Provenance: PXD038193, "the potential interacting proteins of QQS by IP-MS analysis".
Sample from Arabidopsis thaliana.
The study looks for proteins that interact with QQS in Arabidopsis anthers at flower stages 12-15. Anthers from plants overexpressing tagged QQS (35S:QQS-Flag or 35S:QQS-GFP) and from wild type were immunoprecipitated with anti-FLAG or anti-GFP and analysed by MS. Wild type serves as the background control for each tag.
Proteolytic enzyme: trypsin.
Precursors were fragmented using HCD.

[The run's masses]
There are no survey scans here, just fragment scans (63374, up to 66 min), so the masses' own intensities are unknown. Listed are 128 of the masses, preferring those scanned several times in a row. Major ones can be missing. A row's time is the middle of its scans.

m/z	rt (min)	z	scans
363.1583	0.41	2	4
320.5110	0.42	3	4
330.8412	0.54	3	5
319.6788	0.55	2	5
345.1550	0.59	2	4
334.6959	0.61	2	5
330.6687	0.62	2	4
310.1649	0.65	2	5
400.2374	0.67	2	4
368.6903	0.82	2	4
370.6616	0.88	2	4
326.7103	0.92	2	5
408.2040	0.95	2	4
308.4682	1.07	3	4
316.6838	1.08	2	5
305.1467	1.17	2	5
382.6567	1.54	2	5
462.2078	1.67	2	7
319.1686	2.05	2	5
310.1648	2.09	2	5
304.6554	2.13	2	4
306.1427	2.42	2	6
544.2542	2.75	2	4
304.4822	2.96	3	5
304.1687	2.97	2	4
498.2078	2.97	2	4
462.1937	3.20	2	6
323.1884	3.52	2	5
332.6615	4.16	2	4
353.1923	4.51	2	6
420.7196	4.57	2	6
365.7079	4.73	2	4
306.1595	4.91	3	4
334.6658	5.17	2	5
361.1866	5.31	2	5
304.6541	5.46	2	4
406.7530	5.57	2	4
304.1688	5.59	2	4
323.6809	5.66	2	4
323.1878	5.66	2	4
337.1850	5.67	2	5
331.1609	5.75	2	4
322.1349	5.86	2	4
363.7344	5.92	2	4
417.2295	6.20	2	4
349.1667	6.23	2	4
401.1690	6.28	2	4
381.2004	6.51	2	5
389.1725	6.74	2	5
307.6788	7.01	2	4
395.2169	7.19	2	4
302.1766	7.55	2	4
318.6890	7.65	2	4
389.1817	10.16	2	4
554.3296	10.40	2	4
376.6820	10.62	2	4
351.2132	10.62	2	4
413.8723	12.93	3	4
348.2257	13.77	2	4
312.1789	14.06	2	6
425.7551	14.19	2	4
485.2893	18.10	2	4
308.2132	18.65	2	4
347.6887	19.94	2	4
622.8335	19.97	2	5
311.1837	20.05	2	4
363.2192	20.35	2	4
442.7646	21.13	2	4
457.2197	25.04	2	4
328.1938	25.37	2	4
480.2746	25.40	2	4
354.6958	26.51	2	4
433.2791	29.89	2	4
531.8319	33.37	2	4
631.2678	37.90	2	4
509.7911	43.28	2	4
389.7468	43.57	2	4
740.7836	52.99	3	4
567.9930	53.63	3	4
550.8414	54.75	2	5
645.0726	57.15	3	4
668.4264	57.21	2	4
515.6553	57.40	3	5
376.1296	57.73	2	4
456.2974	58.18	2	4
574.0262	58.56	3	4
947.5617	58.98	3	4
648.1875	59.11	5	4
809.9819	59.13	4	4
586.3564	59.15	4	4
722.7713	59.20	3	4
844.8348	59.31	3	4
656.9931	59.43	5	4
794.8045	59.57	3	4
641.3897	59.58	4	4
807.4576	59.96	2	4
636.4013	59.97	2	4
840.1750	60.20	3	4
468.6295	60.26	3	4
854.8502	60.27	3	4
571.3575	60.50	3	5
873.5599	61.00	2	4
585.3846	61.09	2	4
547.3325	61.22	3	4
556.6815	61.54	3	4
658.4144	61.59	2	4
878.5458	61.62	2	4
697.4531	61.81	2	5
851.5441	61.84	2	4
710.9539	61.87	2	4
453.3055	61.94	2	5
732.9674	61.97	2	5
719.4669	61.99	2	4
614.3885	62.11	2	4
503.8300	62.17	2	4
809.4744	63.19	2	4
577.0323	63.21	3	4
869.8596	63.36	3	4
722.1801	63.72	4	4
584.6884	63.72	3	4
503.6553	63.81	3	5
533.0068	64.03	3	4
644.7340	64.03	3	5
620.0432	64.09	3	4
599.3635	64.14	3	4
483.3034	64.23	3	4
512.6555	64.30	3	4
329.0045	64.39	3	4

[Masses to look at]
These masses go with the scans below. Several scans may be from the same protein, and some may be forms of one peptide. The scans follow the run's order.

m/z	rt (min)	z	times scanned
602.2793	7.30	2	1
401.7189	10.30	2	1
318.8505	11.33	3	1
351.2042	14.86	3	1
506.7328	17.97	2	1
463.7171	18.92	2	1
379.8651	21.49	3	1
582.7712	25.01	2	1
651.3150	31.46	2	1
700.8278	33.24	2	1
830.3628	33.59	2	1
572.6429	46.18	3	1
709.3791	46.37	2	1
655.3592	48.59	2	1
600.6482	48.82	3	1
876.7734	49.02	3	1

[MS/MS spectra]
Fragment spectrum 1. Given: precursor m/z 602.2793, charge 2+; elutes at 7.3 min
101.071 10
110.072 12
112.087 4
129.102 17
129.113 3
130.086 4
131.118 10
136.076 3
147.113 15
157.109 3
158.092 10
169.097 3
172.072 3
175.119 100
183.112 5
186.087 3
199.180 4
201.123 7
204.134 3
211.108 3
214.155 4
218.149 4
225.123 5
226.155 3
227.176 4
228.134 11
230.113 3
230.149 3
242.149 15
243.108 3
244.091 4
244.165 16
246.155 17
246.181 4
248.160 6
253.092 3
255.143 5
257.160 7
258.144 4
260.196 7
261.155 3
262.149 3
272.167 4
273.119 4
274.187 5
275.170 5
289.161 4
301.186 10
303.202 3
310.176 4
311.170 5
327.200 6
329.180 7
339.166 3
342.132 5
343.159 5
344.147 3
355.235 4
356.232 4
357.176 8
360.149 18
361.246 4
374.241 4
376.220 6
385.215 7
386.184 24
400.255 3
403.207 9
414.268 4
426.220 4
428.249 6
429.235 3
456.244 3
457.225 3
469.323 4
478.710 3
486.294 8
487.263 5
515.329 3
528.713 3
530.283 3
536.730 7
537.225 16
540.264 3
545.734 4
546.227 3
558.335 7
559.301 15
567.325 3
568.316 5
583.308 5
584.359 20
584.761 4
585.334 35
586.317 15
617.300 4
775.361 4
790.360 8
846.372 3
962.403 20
Ions assigned: 175.119 y1 +R; 289.161 y2 +N; 426.220 y3 +H; 540.264 y4 +N; 790.360 y6 +SY; 962.403 y8 +GD; 545.734 y9^2 +Q; 242.149 b2 +IQ; 157.109 y1-H2O; 158.092 y1-NH3; 536.730 y9-H2O^2; 537.225 y9-NH3^2; 225.123 b2-NH3; 214.155 a2; 101.071 imm. Q; 110.072 imm. H; 112.087 imm. R-NH3; 129.113 imm. R; 136.076 imm. Y
Best hit: IQGDSYNHNR - high

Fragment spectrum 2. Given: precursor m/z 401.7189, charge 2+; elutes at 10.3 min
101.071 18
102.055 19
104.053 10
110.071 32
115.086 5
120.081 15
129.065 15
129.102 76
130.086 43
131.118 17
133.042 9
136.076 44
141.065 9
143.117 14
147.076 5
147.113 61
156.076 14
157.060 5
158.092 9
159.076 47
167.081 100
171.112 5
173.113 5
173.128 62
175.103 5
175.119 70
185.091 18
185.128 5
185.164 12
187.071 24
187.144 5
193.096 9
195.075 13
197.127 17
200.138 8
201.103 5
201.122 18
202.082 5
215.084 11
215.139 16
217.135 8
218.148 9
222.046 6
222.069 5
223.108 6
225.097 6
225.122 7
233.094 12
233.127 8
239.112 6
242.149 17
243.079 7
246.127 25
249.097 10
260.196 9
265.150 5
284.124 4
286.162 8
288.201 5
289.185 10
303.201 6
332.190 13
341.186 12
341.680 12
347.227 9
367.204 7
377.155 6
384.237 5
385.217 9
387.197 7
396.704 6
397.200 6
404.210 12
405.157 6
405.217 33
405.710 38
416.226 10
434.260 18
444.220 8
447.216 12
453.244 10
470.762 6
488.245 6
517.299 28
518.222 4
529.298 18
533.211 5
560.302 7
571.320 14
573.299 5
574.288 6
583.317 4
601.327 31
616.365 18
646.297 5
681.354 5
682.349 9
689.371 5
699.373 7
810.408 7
Ions assigned: 147.113 y1 +K; 218.148 y2 +A; 289.185 y3 +A; 404.210 y4 +D; 517.299 y5 +I; 616.365 y6 +V; 187.071 b2 +DA; 129.102 y1-H2O; 130.086 y1-NH3; 200.138 y2-H2O; 201.122 y2-NH3; 159.076 a2
Best hit: DAVIDAAK - high

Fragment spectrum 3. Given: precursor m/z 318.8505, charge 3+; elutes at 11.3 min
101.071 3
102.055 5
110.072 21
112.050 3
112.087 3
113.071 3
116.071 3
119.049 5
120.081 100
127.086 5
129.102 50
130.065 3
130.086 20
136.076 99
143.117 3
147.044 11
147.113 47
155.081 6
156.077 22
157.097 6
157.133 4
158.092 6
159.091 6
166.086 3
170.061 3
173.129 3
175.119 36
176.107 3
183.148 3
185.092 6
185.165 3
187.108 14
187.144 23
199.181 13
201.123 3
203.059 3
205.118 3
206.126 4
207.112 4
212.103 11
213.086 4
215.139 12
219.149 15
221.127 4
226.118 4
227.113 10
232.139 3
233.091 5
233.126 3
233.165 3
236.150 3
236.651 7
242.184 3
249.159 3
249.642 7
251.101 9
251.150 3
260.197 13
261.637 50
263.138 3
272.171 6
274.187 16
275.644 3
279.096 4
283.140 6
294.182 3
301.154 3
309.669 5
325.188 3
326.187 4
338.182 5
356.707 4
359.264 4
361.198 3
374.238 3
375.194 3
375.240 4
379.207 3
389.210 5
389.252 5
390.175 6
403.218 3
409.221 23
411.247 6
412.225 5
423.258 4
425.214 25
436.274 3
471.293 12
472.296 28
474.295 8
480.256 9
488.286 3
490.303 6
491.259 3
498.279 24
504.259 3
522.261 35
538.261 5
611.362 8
Ions assigned: 175.119 y1 +R; 274.187 y2 +V; 411.247 y3 +H; 206.126 y3^2; 498.279 y4 +S; 249.642 y4^2; 611.362 y5 +L; 356.707 y6^2 +T; 158.092 y1-NH3; 412.225 y7-H2O^2; 215.139 a2; 102.055 imm. E; 110.072 imm. H; 112.087 imm. R-NH3
Best hit: LETLSHVR - fairly high

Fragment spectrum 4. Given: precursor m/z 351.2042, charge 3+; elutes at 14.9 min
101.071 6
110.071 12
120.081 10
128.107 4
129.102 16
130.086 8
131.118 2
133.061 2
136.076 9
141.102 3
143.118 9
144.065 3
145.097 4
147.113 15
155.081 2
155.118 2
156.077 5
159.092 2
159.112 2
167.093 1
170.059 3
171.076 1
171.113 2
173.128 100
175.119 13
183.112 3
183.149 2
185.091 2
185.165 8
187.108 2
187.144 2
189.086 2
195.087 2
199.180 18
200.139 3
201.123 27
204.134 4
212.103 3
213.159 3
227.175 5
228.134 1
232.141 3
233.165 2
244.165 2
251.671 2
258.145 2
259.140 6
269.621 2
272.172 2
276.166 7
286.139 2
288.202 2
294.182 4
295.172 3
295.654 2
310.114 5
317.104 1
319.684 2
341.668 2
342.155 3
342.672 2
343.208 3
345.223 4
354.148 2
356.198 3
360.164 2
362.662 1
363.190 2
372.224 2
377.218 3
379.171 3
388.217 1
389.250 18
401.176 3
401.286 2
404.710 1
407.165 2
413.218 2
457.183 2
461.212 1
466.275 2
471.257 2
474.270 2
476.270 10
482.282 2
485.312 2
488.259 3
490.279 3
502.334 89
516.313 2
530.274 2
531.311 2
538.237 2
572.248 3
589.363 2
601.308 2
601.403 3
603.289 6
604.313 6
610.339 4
Ions assigned: 175.119 y1 +R; 232.141 y2 +G; 345.223 y3 +L; 482.282 y4 +H; 610.339 y6 +GA; 356.198 y7^2 +T; 413.218 y8^2 +N; 227.175 b2 +LL; 404.710 y8-NH3^2; 199.180 a2; 110.071 imm. H
Best hit: LLNTGAHLGR - fairly high

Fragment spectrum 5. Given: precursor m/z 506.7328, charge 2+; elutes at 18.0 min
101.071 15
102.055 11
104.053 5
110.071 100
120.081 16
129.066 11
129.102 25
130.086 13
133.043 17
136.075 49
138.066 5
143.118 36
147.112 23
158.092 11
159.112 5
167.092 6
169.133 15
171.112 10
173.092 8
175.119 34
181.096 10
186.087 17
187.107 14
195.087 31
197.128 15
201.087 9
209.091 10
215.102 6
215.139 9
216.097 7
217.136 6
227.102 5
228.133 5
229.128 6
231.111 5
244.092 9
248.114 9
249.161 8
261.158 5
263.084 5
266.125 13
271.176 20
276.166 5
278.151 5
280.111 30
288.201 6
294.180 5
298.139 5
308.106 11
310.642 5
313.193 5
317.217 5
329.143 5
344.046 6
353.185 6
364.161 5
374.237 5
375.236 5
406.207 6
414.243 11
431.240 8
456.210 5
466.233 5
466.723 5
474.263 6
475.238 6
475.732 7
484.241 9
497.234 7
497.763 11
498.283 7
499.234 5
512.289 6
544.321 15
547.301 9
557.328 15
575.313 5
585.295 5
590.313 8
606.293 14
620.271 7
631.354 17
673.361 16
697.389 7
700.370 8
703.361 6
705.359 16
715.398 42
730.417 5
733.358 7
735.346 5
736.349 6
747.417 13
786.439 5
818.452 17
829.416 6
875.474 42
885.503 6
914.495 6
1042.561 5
Ions assigned: 147.112 y1 +K; 278.151 y2 +M; 406.207 y3 +Q; 606.293 y5 +AE; 705.359 y6 +V; 353.185 y6^2; 308.106 b2 +C(cam)F; 129.102 y1-H2O; 130.086 y1-NH3; 133.043 a1; 280.111 a2; 101.071 imm. Q; 102.055 imm. E; 104.053 imm. M; 120.081 imm. F
Best hit: C(cam)FVAEQMK - fairly high
Probable co-eluting peptide: HGASIAIMGR, charge 2, m/z 506.78; its peaks: 175.119 y1; 195.087 b2; 266.125 b3; 547.301 y5; 747.417 y7; 818.452 y8; 875.474 y9

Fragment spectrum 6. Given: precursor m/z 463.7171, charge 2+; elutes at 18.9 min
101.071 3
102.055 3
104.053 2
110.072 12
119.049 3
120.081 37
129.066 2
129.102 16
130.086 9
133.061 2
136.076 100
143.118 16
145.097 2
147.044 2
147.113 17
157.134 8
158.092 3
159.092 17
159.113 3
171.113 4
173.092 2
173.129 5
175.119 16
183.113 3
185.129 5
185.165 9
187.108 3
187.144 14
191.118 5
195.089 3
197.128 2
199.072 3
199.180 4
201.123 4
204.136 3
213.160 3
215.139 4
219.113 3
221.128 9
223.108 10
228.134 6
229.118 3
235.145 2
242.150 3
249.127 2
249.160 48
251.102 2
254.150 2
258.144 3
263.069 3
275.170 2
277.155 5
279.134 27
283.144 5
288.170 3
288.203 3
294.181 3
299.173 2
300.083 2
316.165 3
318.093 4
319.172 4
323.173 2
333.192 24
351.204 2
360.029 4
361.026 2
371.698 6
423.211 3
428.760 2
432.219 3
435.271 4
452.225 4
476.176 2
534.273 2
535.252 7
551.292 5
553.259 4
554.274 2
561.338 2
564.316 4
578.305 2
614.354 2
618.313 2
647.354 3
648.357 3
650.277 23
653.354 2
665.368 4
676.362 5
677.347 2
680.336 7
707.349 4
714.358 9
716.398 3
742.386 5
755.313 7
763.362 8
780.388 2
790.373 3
Ions assigned: 147.113 y1 +K; 333.192 y2 +W; 535.252 y4 +SD; 650.277 y5 +D; 763.362 y6 +I; 277.155 b2 +YI; 129.102 y1-H2O; 130.086 y1-NH3; 316.165 y2-NH3; 249.160 a2; 300.083 int(DSD-H2O); 318.093 int(DSD); 136.076 imm. Y; 159.092 imm. W
Best hit: YIDSDWK - high

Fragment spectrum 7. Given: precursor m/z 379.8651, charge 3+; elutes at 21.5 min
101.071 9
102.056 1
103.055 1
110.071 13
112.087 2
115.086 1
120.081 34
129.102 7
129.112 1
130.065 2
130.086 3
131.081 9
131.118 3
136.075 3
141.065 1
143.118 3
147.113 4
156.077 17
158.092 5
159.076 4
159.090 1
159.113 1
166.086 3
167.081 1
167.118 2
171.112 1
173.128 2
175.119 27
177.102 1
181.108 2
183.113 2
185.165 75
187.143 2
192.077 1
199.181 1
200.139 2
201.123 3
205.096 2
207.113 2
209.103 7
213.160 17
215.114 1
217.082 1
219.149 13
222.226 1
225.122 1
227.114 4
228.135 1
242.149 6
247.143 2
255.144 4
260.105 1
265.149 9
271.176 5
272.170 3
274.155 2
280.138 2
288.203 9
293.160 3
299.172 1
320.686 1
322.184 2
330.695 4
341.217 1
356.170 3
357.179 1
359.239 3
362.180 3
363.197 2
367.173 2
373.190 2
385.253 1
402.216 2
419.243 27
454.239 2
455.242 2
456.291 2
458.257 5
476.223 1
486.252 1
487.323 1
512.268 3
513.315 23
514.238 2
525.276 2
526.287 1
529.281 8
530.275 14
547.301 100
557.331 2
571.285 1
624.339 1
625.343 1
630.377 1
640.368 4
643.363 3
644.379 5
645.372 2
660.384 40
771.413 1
Ions assigned: 156.077 y1 +H; 227.114 y2 +A; 454.239 y4 +NL; 525.276 y5 +A; 624.339 y6 +V; 771.413 y7 +F; 159.076 b2 +SA; 367.173 b4 +AH; 514.238 b5 +F; 209.103 y2-H2O; 322.184 y3-H2O; 141.065 b2-H2O; 131.081 a2; 110.071 imm. H; 120.081 imm. F
Best hit: SAAHFVANLAH - fairly high

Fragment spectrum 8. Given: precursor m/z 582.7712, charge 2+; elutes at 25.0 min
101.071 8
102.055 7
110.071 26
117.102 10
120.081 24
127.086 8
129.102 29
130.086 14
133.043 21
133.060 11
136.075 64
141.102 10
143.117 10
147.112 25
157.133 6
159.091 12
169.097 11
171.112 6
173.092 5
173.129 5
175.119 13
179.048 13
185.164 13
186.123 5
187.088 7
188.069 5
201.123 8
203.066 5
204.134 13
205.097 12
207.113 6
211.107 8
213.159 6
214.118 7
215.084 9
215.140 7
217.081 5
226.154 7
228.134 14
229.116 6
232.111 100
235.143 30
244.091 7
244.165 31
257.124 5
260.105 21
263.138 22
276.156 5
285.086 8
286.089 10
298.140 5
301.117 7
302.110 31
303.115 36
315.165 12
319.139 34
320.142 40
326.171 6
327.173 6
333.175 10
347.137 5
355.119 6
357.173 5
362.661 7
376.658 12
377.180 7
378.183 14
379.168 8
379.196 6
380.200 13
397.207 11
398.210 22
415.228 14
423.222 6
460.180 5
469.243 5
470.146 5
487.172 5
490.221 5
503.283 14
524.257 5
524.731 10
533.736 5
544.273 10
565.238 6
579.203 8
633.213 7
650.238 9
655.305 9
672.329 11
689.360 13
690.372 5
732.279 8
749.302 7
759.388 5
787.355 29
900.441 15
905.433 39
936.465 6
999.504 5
Ions assigned: 147.112 y1 +K; 204.134 y2 +G; 333.175 y3 +E; 503.283 y5 +GL; 689.360 y6 +W; 905.433 y8 +SE; 260.105 b2 +C(cam)V; 347.137 b3 +S; 129.102 y1-H2O; 130.086 y1-NH3; 186.123 y2-H2O; 315.165 y3-H2O; 672.329 y6-NH3; 133.043 a1; 232.111 a2; 319.139 a3; 357.173 int(GLEG); 460.180 int(SEWG); 102.055 imm. E; 159.091 imm. W
Best hit: C(cam)VSEWGLEGK - high

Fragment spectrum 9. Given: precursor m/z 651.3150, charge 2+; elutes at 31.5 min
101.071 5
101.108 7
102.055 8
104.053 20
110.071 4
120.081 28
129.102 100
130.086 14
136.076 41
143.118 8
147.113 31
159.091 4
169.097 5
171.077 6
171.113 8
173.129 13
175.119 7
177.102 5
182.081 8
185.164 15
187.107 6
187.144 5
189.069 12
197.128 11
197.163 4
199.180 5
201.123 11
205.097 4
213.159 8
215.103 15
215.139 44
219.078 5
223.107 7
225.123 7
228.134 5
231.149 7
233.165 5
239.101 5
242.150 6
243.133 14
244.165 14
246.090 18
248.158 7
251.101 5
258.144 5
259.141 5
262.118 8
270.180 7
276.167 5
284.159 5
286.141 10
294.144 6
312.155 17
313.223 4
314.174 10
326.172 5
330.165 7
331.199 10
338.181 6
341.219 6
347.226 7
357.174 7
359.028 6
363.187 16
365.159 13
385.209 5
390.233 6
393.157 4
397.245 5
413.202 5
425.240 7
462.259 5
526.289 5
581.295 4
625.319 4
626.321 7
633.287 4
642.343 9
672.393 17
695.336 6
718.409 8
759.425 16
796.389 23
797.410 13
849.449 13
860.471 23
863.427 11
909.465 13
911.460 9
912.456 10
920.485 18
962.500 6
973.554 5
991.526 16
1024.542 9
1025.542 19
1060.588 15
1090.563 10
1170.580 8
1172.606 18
Ions assigned: 147.113 y1 +K; 244.165 y2 +P; 331.199 y3 +S; 581.295 y5 +SY; 695.336 y6 +N; 796.389 y7 +T; 909.465 y8 +L; 1170.580 y11 +GGF; 189.069 b2 +MG; 246.090 b3 +G; 393.157 b4 +F; 129.102 y1-H2O; 130.086 y1-NH3; 314.174 y3-NH3; 262.118 int(GGF); 101.108 imm. K; 104.053 imm. M; 120.081 imm. F; 136.076 imm. Y
Best hit: MGGFLTNSYSPK - high

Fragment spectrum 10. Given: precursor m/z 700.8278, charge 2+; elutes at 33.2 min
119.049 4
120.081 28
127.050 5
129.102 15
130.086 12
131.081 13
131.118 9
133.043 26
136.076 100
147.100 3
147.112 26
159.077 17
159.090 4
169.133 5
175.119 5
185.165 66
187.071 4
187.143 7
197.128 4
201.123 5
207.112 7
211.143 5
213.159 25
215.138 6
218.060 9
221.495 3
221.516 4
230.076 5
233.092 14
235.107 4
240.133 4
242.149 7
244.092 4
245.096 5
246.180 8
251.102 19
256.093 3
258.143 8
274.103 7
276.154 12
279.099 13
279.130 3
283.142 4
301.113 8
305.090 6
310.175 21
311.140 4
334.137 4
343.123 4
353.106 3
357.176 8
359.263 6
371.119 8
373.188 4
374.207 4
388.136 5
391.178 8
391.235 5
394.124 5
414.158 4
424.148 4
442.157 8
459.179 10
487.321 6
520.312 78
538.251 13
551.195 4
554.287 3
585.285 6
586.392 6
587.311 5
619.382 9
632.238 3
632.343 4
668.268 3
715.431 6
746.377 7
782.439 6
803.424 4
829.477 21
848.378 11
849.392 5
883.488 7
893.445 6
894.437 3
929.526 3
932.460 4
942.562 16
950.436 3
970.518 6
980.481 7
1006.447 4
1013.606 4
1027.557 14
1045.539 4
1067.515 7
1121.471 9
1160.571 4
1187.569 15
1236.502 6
Ions assigned: 175.119 y1 +R; 632.343 y6; 746.377 y7 +N; 893.445 y8 +F; 980.481 y9 +S; 1067.515 y10 +S; 187.071 b2 +DA; 334.137 b3 +F; 159.077 a2; 120.081 imm. F
Best hit: DAFSSFNGVTEAR - fairly high
Probable co-eluting peptide: YDDGTFYFDEK, charge 2, m/z 700.29; its peaks: 147.112 y1; 276.154 y2; 279.099 b2; 391.178 y3; 394.124 b3; 538.251 y4; 848.378 y6; 1006.447 y8; 1121.471 y9; 1236.502 y10

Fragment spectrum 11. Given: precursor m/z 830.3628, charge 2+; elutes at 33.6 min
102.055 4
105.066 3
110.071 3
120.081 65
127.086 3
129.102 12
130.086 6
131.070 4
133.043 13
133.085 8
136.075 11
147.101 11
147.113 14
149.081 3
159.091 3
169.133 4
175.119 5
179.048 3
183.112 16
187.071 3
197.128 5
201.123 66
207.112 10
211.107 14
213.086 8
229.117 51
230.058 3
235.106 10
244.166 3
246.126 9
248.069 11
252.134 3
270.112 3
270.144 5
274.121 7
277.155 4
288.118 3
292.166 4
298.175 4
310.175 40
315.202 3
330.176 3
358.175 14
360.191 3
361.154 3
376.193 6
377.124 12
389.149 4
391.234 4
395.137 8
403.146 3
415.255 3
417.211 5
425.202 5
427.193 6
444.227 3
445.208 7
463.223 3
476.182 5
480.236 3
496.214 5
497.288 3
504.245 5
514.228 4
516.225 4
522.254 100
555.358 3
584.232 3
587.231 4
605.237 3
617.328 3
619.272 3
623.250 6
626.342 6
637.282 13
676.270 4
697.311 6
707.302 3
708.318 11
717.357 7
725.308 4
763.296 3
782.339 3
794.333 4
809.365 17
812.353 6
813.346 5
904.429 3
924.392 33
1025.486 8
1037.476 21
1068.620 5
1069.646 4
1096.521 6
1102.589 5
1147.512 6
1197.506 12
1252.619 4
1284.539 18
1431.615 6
Ions assigned: 147.113 y1 +K; 310.175 y2 +Y; 425.202 y3 +D; 522.254 y4 +P; 637.282 y5 +D; 708.318 y6 +A; 809.365 y7 +T; 924.392 y8 +D; 1037.476 y9 +L; 1197.506 y10 +C(cam); 1284.539 y11 +S; 1431.615 y12 +F; 229.117 b2 +EV; 463.223 b4 +FS; 623.250 b5 +C(cam); 129.102 y1-H2O; 130.086 y1-NH3; 292.166 y2-H2O; 504.245 y4-H2O; 619.272 y5-H2O; 707.302 y12-H2O^2; 211.107 b2-H2O; 358.175 b3-H2O; 445.208 b4-H2O; 605.237 b5-H2O; 102.055 a1; 201.123 a2; 187.071 int(AD); 207.112 int(FS-CO); 213.086 int(DP); 230.058 int(SC(cam)-H2O); 235.106 int(FS); 246.126 int(C(cam)L-CO); 248.069 int(SC(cam)); 274.121 int(C(cam)L); 288.118 int(DTA); 361.154 int(SC(cam)L); 377.124 int(FSC(cam)-H2O); 389.149 int(C(cam)LD); 395.137 int(FSC(cam)); 403.146 int(DTAD); 476.182 int(SC(cam)LD); 120.081 imm. F; 133.043 imm. C(cam); 136.075 imm. Y
Best hit: EVFSC(cam)LDTADPDYK - high

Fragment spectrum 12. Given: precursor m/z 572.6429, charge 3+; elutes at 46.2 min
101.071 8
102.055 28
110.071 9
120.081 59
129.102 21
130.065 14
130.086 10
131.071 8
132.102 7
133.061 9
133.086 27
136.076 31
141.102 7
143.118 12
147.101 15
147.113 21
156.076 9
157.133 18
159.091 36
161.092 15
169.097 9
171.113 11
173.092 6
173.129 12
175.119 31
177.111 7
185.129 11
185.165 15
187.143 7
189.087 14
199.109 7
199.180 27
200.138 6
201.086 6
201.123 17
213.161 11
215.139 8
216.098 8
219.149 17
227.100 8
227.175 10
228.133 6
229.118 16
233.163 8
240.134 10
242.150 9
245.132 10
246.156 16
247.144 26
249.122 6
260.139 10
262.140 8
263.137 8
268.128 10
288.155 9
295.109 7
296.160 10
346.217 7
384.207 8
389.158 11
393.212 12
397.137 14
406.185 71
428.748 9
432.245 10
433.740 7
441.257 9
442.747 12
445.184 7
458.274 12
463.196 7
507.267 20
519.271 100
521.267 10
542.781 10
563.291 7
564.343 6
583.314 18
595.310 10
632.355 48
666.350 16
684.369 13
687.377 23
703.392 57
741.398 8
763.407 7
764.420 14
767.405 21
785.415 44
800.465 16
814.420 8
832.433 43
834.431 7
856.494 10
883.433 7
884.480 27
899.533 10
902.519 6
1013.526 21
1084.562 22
Ions assigned: 175.119 y1 +R; 246.156 y2 +A; 406.185 y3 +C(cam); 519.271 y4 +I; 260.139 y4^2; 632.355 y5 +L; 703.392 y6 +A; 832.433 y7 +E; 764.420 y13^2; 189.087 b2 +TS; 458.274 b4 +LR; 684.369 b6 +PE; 785.415 b7 +T; 393.212 b7^2; 884.480 b8 +V; 442.747 b8^2; 1013.526 b9 +E; 507.267 b9^2; 1084.562 b10 +A; 542.781 b10^2; 389.158 y3-NH3; 814.420 y7-H2O; 666.350 b6-H2O; 767.405 b7-H2O; 384.207 b7-H2O^2; 433.740 b8-H2O^2; 161.092 a2; 856.494 a8; 157.133 int(AL-CO); 173.092 int(EA-CO); 173.129 int(SL-CO); 185.129 int(AL); 199.109 int(PE-CO); 199.180 int(LI-CO); 201.086 int(EA); 201.123 int(SL); 227.100 int(PE); 227.175 int(LI); 229.118 int(VE); 102.055 imm. E
Best hit: TSLRPETVEALIC(cam)AR - high

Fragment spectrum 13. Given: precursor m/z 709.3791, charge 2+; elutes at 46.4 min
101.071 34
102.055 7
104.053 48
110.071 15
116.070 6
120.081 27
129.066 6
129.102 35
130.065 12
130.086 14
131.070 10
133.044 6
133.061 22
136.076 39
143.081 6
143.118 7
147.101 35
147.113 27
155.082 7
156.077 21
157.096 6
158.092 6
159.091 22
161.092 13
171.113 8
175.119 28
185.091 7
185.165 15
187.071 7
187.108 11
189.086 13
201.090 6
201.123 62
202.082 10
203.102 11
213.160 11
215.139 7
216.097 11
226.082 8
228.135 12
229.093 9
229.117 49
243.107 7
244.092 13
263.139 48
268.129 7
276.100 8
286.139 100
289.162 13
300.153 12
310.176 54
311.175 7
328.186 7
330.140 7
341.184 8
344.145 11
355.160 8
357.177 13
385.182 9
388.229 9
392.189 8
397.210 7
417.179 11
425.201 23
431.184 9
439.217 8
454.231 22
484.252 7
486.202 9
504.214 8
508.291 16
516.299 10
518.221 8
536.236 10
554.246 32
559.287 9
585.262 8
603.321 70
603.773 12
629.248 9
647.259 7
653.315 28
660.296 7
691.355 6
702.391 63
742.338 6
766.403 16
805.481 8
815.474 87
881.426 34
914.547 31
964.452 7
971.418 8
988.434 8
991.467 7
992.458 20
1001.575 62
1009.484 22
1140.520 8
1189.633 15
Ions assigned: 175.119 y1 +R; 289.162 y2 +N; 388.229 y3 +V; 603.321 y5 +SQ; 702.391 y6 +V; 815.474 y7 +L; 914.547 y8 +V; 1001.575 y9 +S; 1189.633 y11 +GM; 229.117 b2 +DL; 286.139 b3 +G; 417.179 b4 +M; 504.214 b5 +S; 158.092 y1-NH3; 268.129 b3-H2O; 486.202 b5-H2O; 585.262 b6-H2O; 201.123 a2; 276.100 int(GMS); 101.071 imm. Q; 104.053 imm. M
Best hit: DLGMSVLVSQVNR - high
Probable co-eluting peptide: TSQNSELNNMQDLVEDYK, charge 3, m/z 709.99; its peaks: 147.113 y1; 189.086 b2; 310.176 y2; 425.201 y3; 518.221 b5; 554.246 y4; 647.259 b6; 653.315 y5; 766.403 y6; 881.426 y7; 988.434 b9; 1009.484 y8; 1140.520 y9

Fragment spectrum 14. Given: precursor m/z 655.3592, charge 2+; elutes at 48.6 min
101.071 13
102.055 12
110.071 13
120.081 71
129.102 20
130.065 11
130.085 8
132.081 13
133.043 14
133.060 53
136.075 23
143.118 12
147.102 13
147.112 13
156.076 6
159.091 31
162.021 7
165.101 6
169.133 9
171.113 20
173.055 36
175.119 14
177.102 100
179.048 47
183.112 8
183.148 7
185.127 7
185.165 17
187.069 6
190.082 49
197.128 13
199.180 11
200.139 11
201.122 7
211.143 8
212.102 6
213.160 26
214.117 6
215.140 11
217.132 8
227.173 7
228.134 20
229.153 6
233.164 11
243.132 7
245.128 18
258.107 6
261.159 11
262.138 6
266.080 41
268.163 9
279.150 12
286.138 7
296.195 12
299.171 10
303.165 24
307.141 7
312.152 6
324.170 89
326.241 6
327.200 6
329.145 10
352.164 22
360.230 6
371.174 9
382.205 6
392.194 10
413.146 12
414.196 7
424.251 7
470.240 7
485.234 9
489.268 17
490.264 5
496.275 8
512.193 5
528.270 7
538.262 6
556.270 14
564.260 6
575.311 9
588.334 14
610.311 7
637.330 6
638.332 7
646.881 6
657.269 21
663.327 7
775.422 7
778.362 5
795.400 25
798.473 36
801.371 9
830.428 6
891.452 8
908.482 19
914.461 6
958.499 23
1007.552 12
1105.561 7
Ions assigned: 133.060 y1 +N; 190.082 y2 +G; 303.165 y3 +I; 212.102 b2 +NP; 382.205 b4 +GI; 610.311 b6 +LD; 795.400 b8 +GQ; 908.482 b9 +L; 1007.552 b10 +V; 173.055 y2-NH3; 286.138 y3-NH3; 778.362 b8-NH3; 891.452 b9-NH3; 101.071 imm. Q
Best hit: NPGILDGQLVIGN - high

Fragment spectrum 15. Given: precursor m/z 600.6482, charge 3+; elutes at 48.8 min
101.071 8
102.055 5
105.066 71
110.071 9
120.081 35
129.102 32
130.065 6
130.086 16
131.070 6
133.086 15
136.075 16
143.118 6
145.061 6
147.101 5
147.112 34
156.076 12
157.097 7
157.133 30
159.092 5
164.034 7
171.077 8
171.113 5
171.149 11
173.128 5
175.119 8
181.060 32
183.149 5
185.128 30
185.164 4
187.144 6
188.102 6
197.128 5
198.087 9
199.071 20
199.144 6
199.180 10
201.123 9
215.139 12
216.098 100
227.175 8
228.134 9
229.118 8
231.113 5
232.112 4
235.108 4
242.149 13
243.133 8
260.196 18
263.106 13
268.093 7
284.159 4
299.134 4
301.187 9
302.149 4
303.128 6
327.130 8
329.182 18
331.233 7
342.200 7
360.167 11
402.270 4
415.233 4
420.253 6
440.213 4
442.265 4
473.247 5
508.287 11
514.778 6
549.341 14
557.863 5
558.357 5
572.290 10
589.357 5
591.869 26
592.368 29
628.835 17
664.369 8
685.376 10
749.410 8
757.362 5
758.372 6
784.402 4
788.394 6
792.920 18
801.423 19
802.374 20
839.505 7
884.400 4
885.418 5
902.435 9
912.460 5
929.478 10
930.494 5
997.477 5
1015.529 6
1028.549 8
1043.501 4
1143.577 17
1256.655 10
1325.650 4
Ions assigned: 147.112 y1 +K; 260.196 y2 +L; 331.233 y3 +A; 402.270 y4 +A; 549.341 y5 +F; 664.369 y6 +D; 801.423 y7 +H; 929.478 y8 +Q; 1028.549 y9 +V; 514.778 y9^2; 1143.577 y10 +D; 572.290 y10^2; 1256.655 y11 +L; 628.835 y11^2; 685.376 y12^2 +L; 749.410 y14^2 +GA; 792.920 y15^2 +S; 216.098 b2 +SQ; 303.128 b3 +S; 129.102 y1-H2O; 130.086 y1-NH3; 784.402 y7-NH3; 912.460 y8-NH3; 198.087 b2-H2O; 199.071 b2-NH3; 188.102 a2; 242.149 int(GAL); 329.182 int(SGAL); 342.200 int(LLD); 101.071 imm. Q; 110.071 imm. H; 120.081 imm. F
Best hit: SQSGALLDVQHDFAALK - high

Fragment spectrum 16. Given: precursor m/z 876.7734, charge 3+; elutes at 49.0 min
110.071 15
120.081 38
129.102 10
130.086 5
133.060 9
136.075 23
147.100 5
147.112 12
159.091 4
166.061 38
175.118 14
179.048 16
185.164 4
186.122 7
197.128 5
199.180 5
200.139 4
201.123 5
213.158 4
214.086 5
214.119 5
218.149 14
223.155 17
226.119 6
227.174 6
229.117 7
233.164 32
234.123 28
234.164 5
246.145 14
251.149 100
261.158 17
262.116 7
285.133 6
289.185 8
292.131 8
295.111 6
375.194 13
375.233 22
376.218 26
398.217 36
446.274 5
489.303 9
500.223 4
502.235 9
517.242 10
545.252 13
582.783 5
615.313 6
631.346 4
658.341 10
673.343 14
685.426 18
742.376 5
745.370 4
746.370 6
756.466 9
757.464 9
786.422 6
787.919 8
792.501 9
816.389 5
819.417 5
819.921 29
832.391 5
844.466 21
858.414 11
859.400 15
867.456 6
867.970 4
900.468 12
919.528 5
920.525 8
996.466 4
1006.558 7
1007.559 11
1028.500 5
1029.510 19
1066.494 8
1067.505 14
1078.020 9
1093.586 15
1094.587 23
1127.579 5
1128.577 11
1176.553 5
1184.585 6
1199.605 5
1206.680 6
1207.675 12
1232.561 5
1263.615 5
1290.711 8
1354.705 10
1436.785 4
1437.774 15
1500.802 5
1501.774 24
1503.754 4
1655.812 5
Ions assigned: 179.048 y1 +C(cam); 292.131 y2 +L; 517.242 y4 +PQ; 673.343 y5 +R; 786.422 y6 +I; 900.468 y7 +N; 1029.510 y8 +E; 1128.577 y9 +V; 1199.605 y10 +A; 1655.812 y15; 1078.020 y19^2; 261.158 b2 +LF; 233.164 a2; 500.223 int(TFNH); 110.071 imm. H; 120.081 imm. F
Best hit: LFNVTFNHPASNSAVENIRPQLC(cam) - high

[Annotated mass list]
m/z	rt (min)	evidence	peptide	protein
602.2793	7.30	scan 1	IQGDSYNHNR	RPS2
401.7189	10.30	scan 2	DAVIDAAK	BIO2
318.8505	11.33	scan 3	LETLSHVR	BIO2
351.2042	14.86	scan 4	LLNTGAHLGR	RPS2
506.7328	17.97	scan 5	C(cam)FVAEQMK	RPS2
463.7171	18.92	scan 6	YIDSDWK	HAT
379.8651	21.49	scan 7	SAAHFVANLAH	RPS2
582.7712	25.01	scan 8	C(cam)VSEWGLEGK	HAT
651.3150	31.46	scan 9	MGGFLTNSYSPK	RPS2
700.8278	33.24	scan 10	DAFSSFNGVTEAR	RPS19
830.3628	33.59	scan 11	EVFSC(cam)LDTADPDYK	HAT
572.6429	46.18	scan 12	TSLRPETVEALIC(cam)AR	HAT
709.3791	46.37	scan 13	DLGMSVLVSQVNR	TS2
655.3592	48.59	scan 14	NPGILDGQLVIGN	HAT
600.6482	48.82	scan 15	SQSGALLDVQHDFAALK	TS2
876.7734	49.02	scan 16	LFNVTFNHPASNSAVENIRPQLC(cam)	HAT

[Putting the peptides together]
- Scans 1, 4, 5, 7 and 9: 5 peptides of Small ribosomal subunit protein uS2m (RPS2, Q9GCB9). These scans cover residues 11-20, 52-62, 87-96, 103-114 and 195-202 of its 219 residues.
- Scans 2 and 3: 2 peptides of Biotin synthase, mitochondrial (BIO2, P54967). These scans cover residues 120-127 and 217-224 of its 378 residues.
- Scans 6, 8, 11, 12, 14 and 16: 6 peptides of Zinc finger BED domain-containing protein DAYSLEEPER (HAT, Q9M2N5). These scans cover residues 255-261, 288-320, 323-335, 414-427 and 657-671 of its 696 residues.
- Scans 13 and 15: 2 peptides of Threonine synthase 2, chloroplastic (TS2, Q9SSP5). These scans cover residues 96-112 and 195-207 of its 516 residues.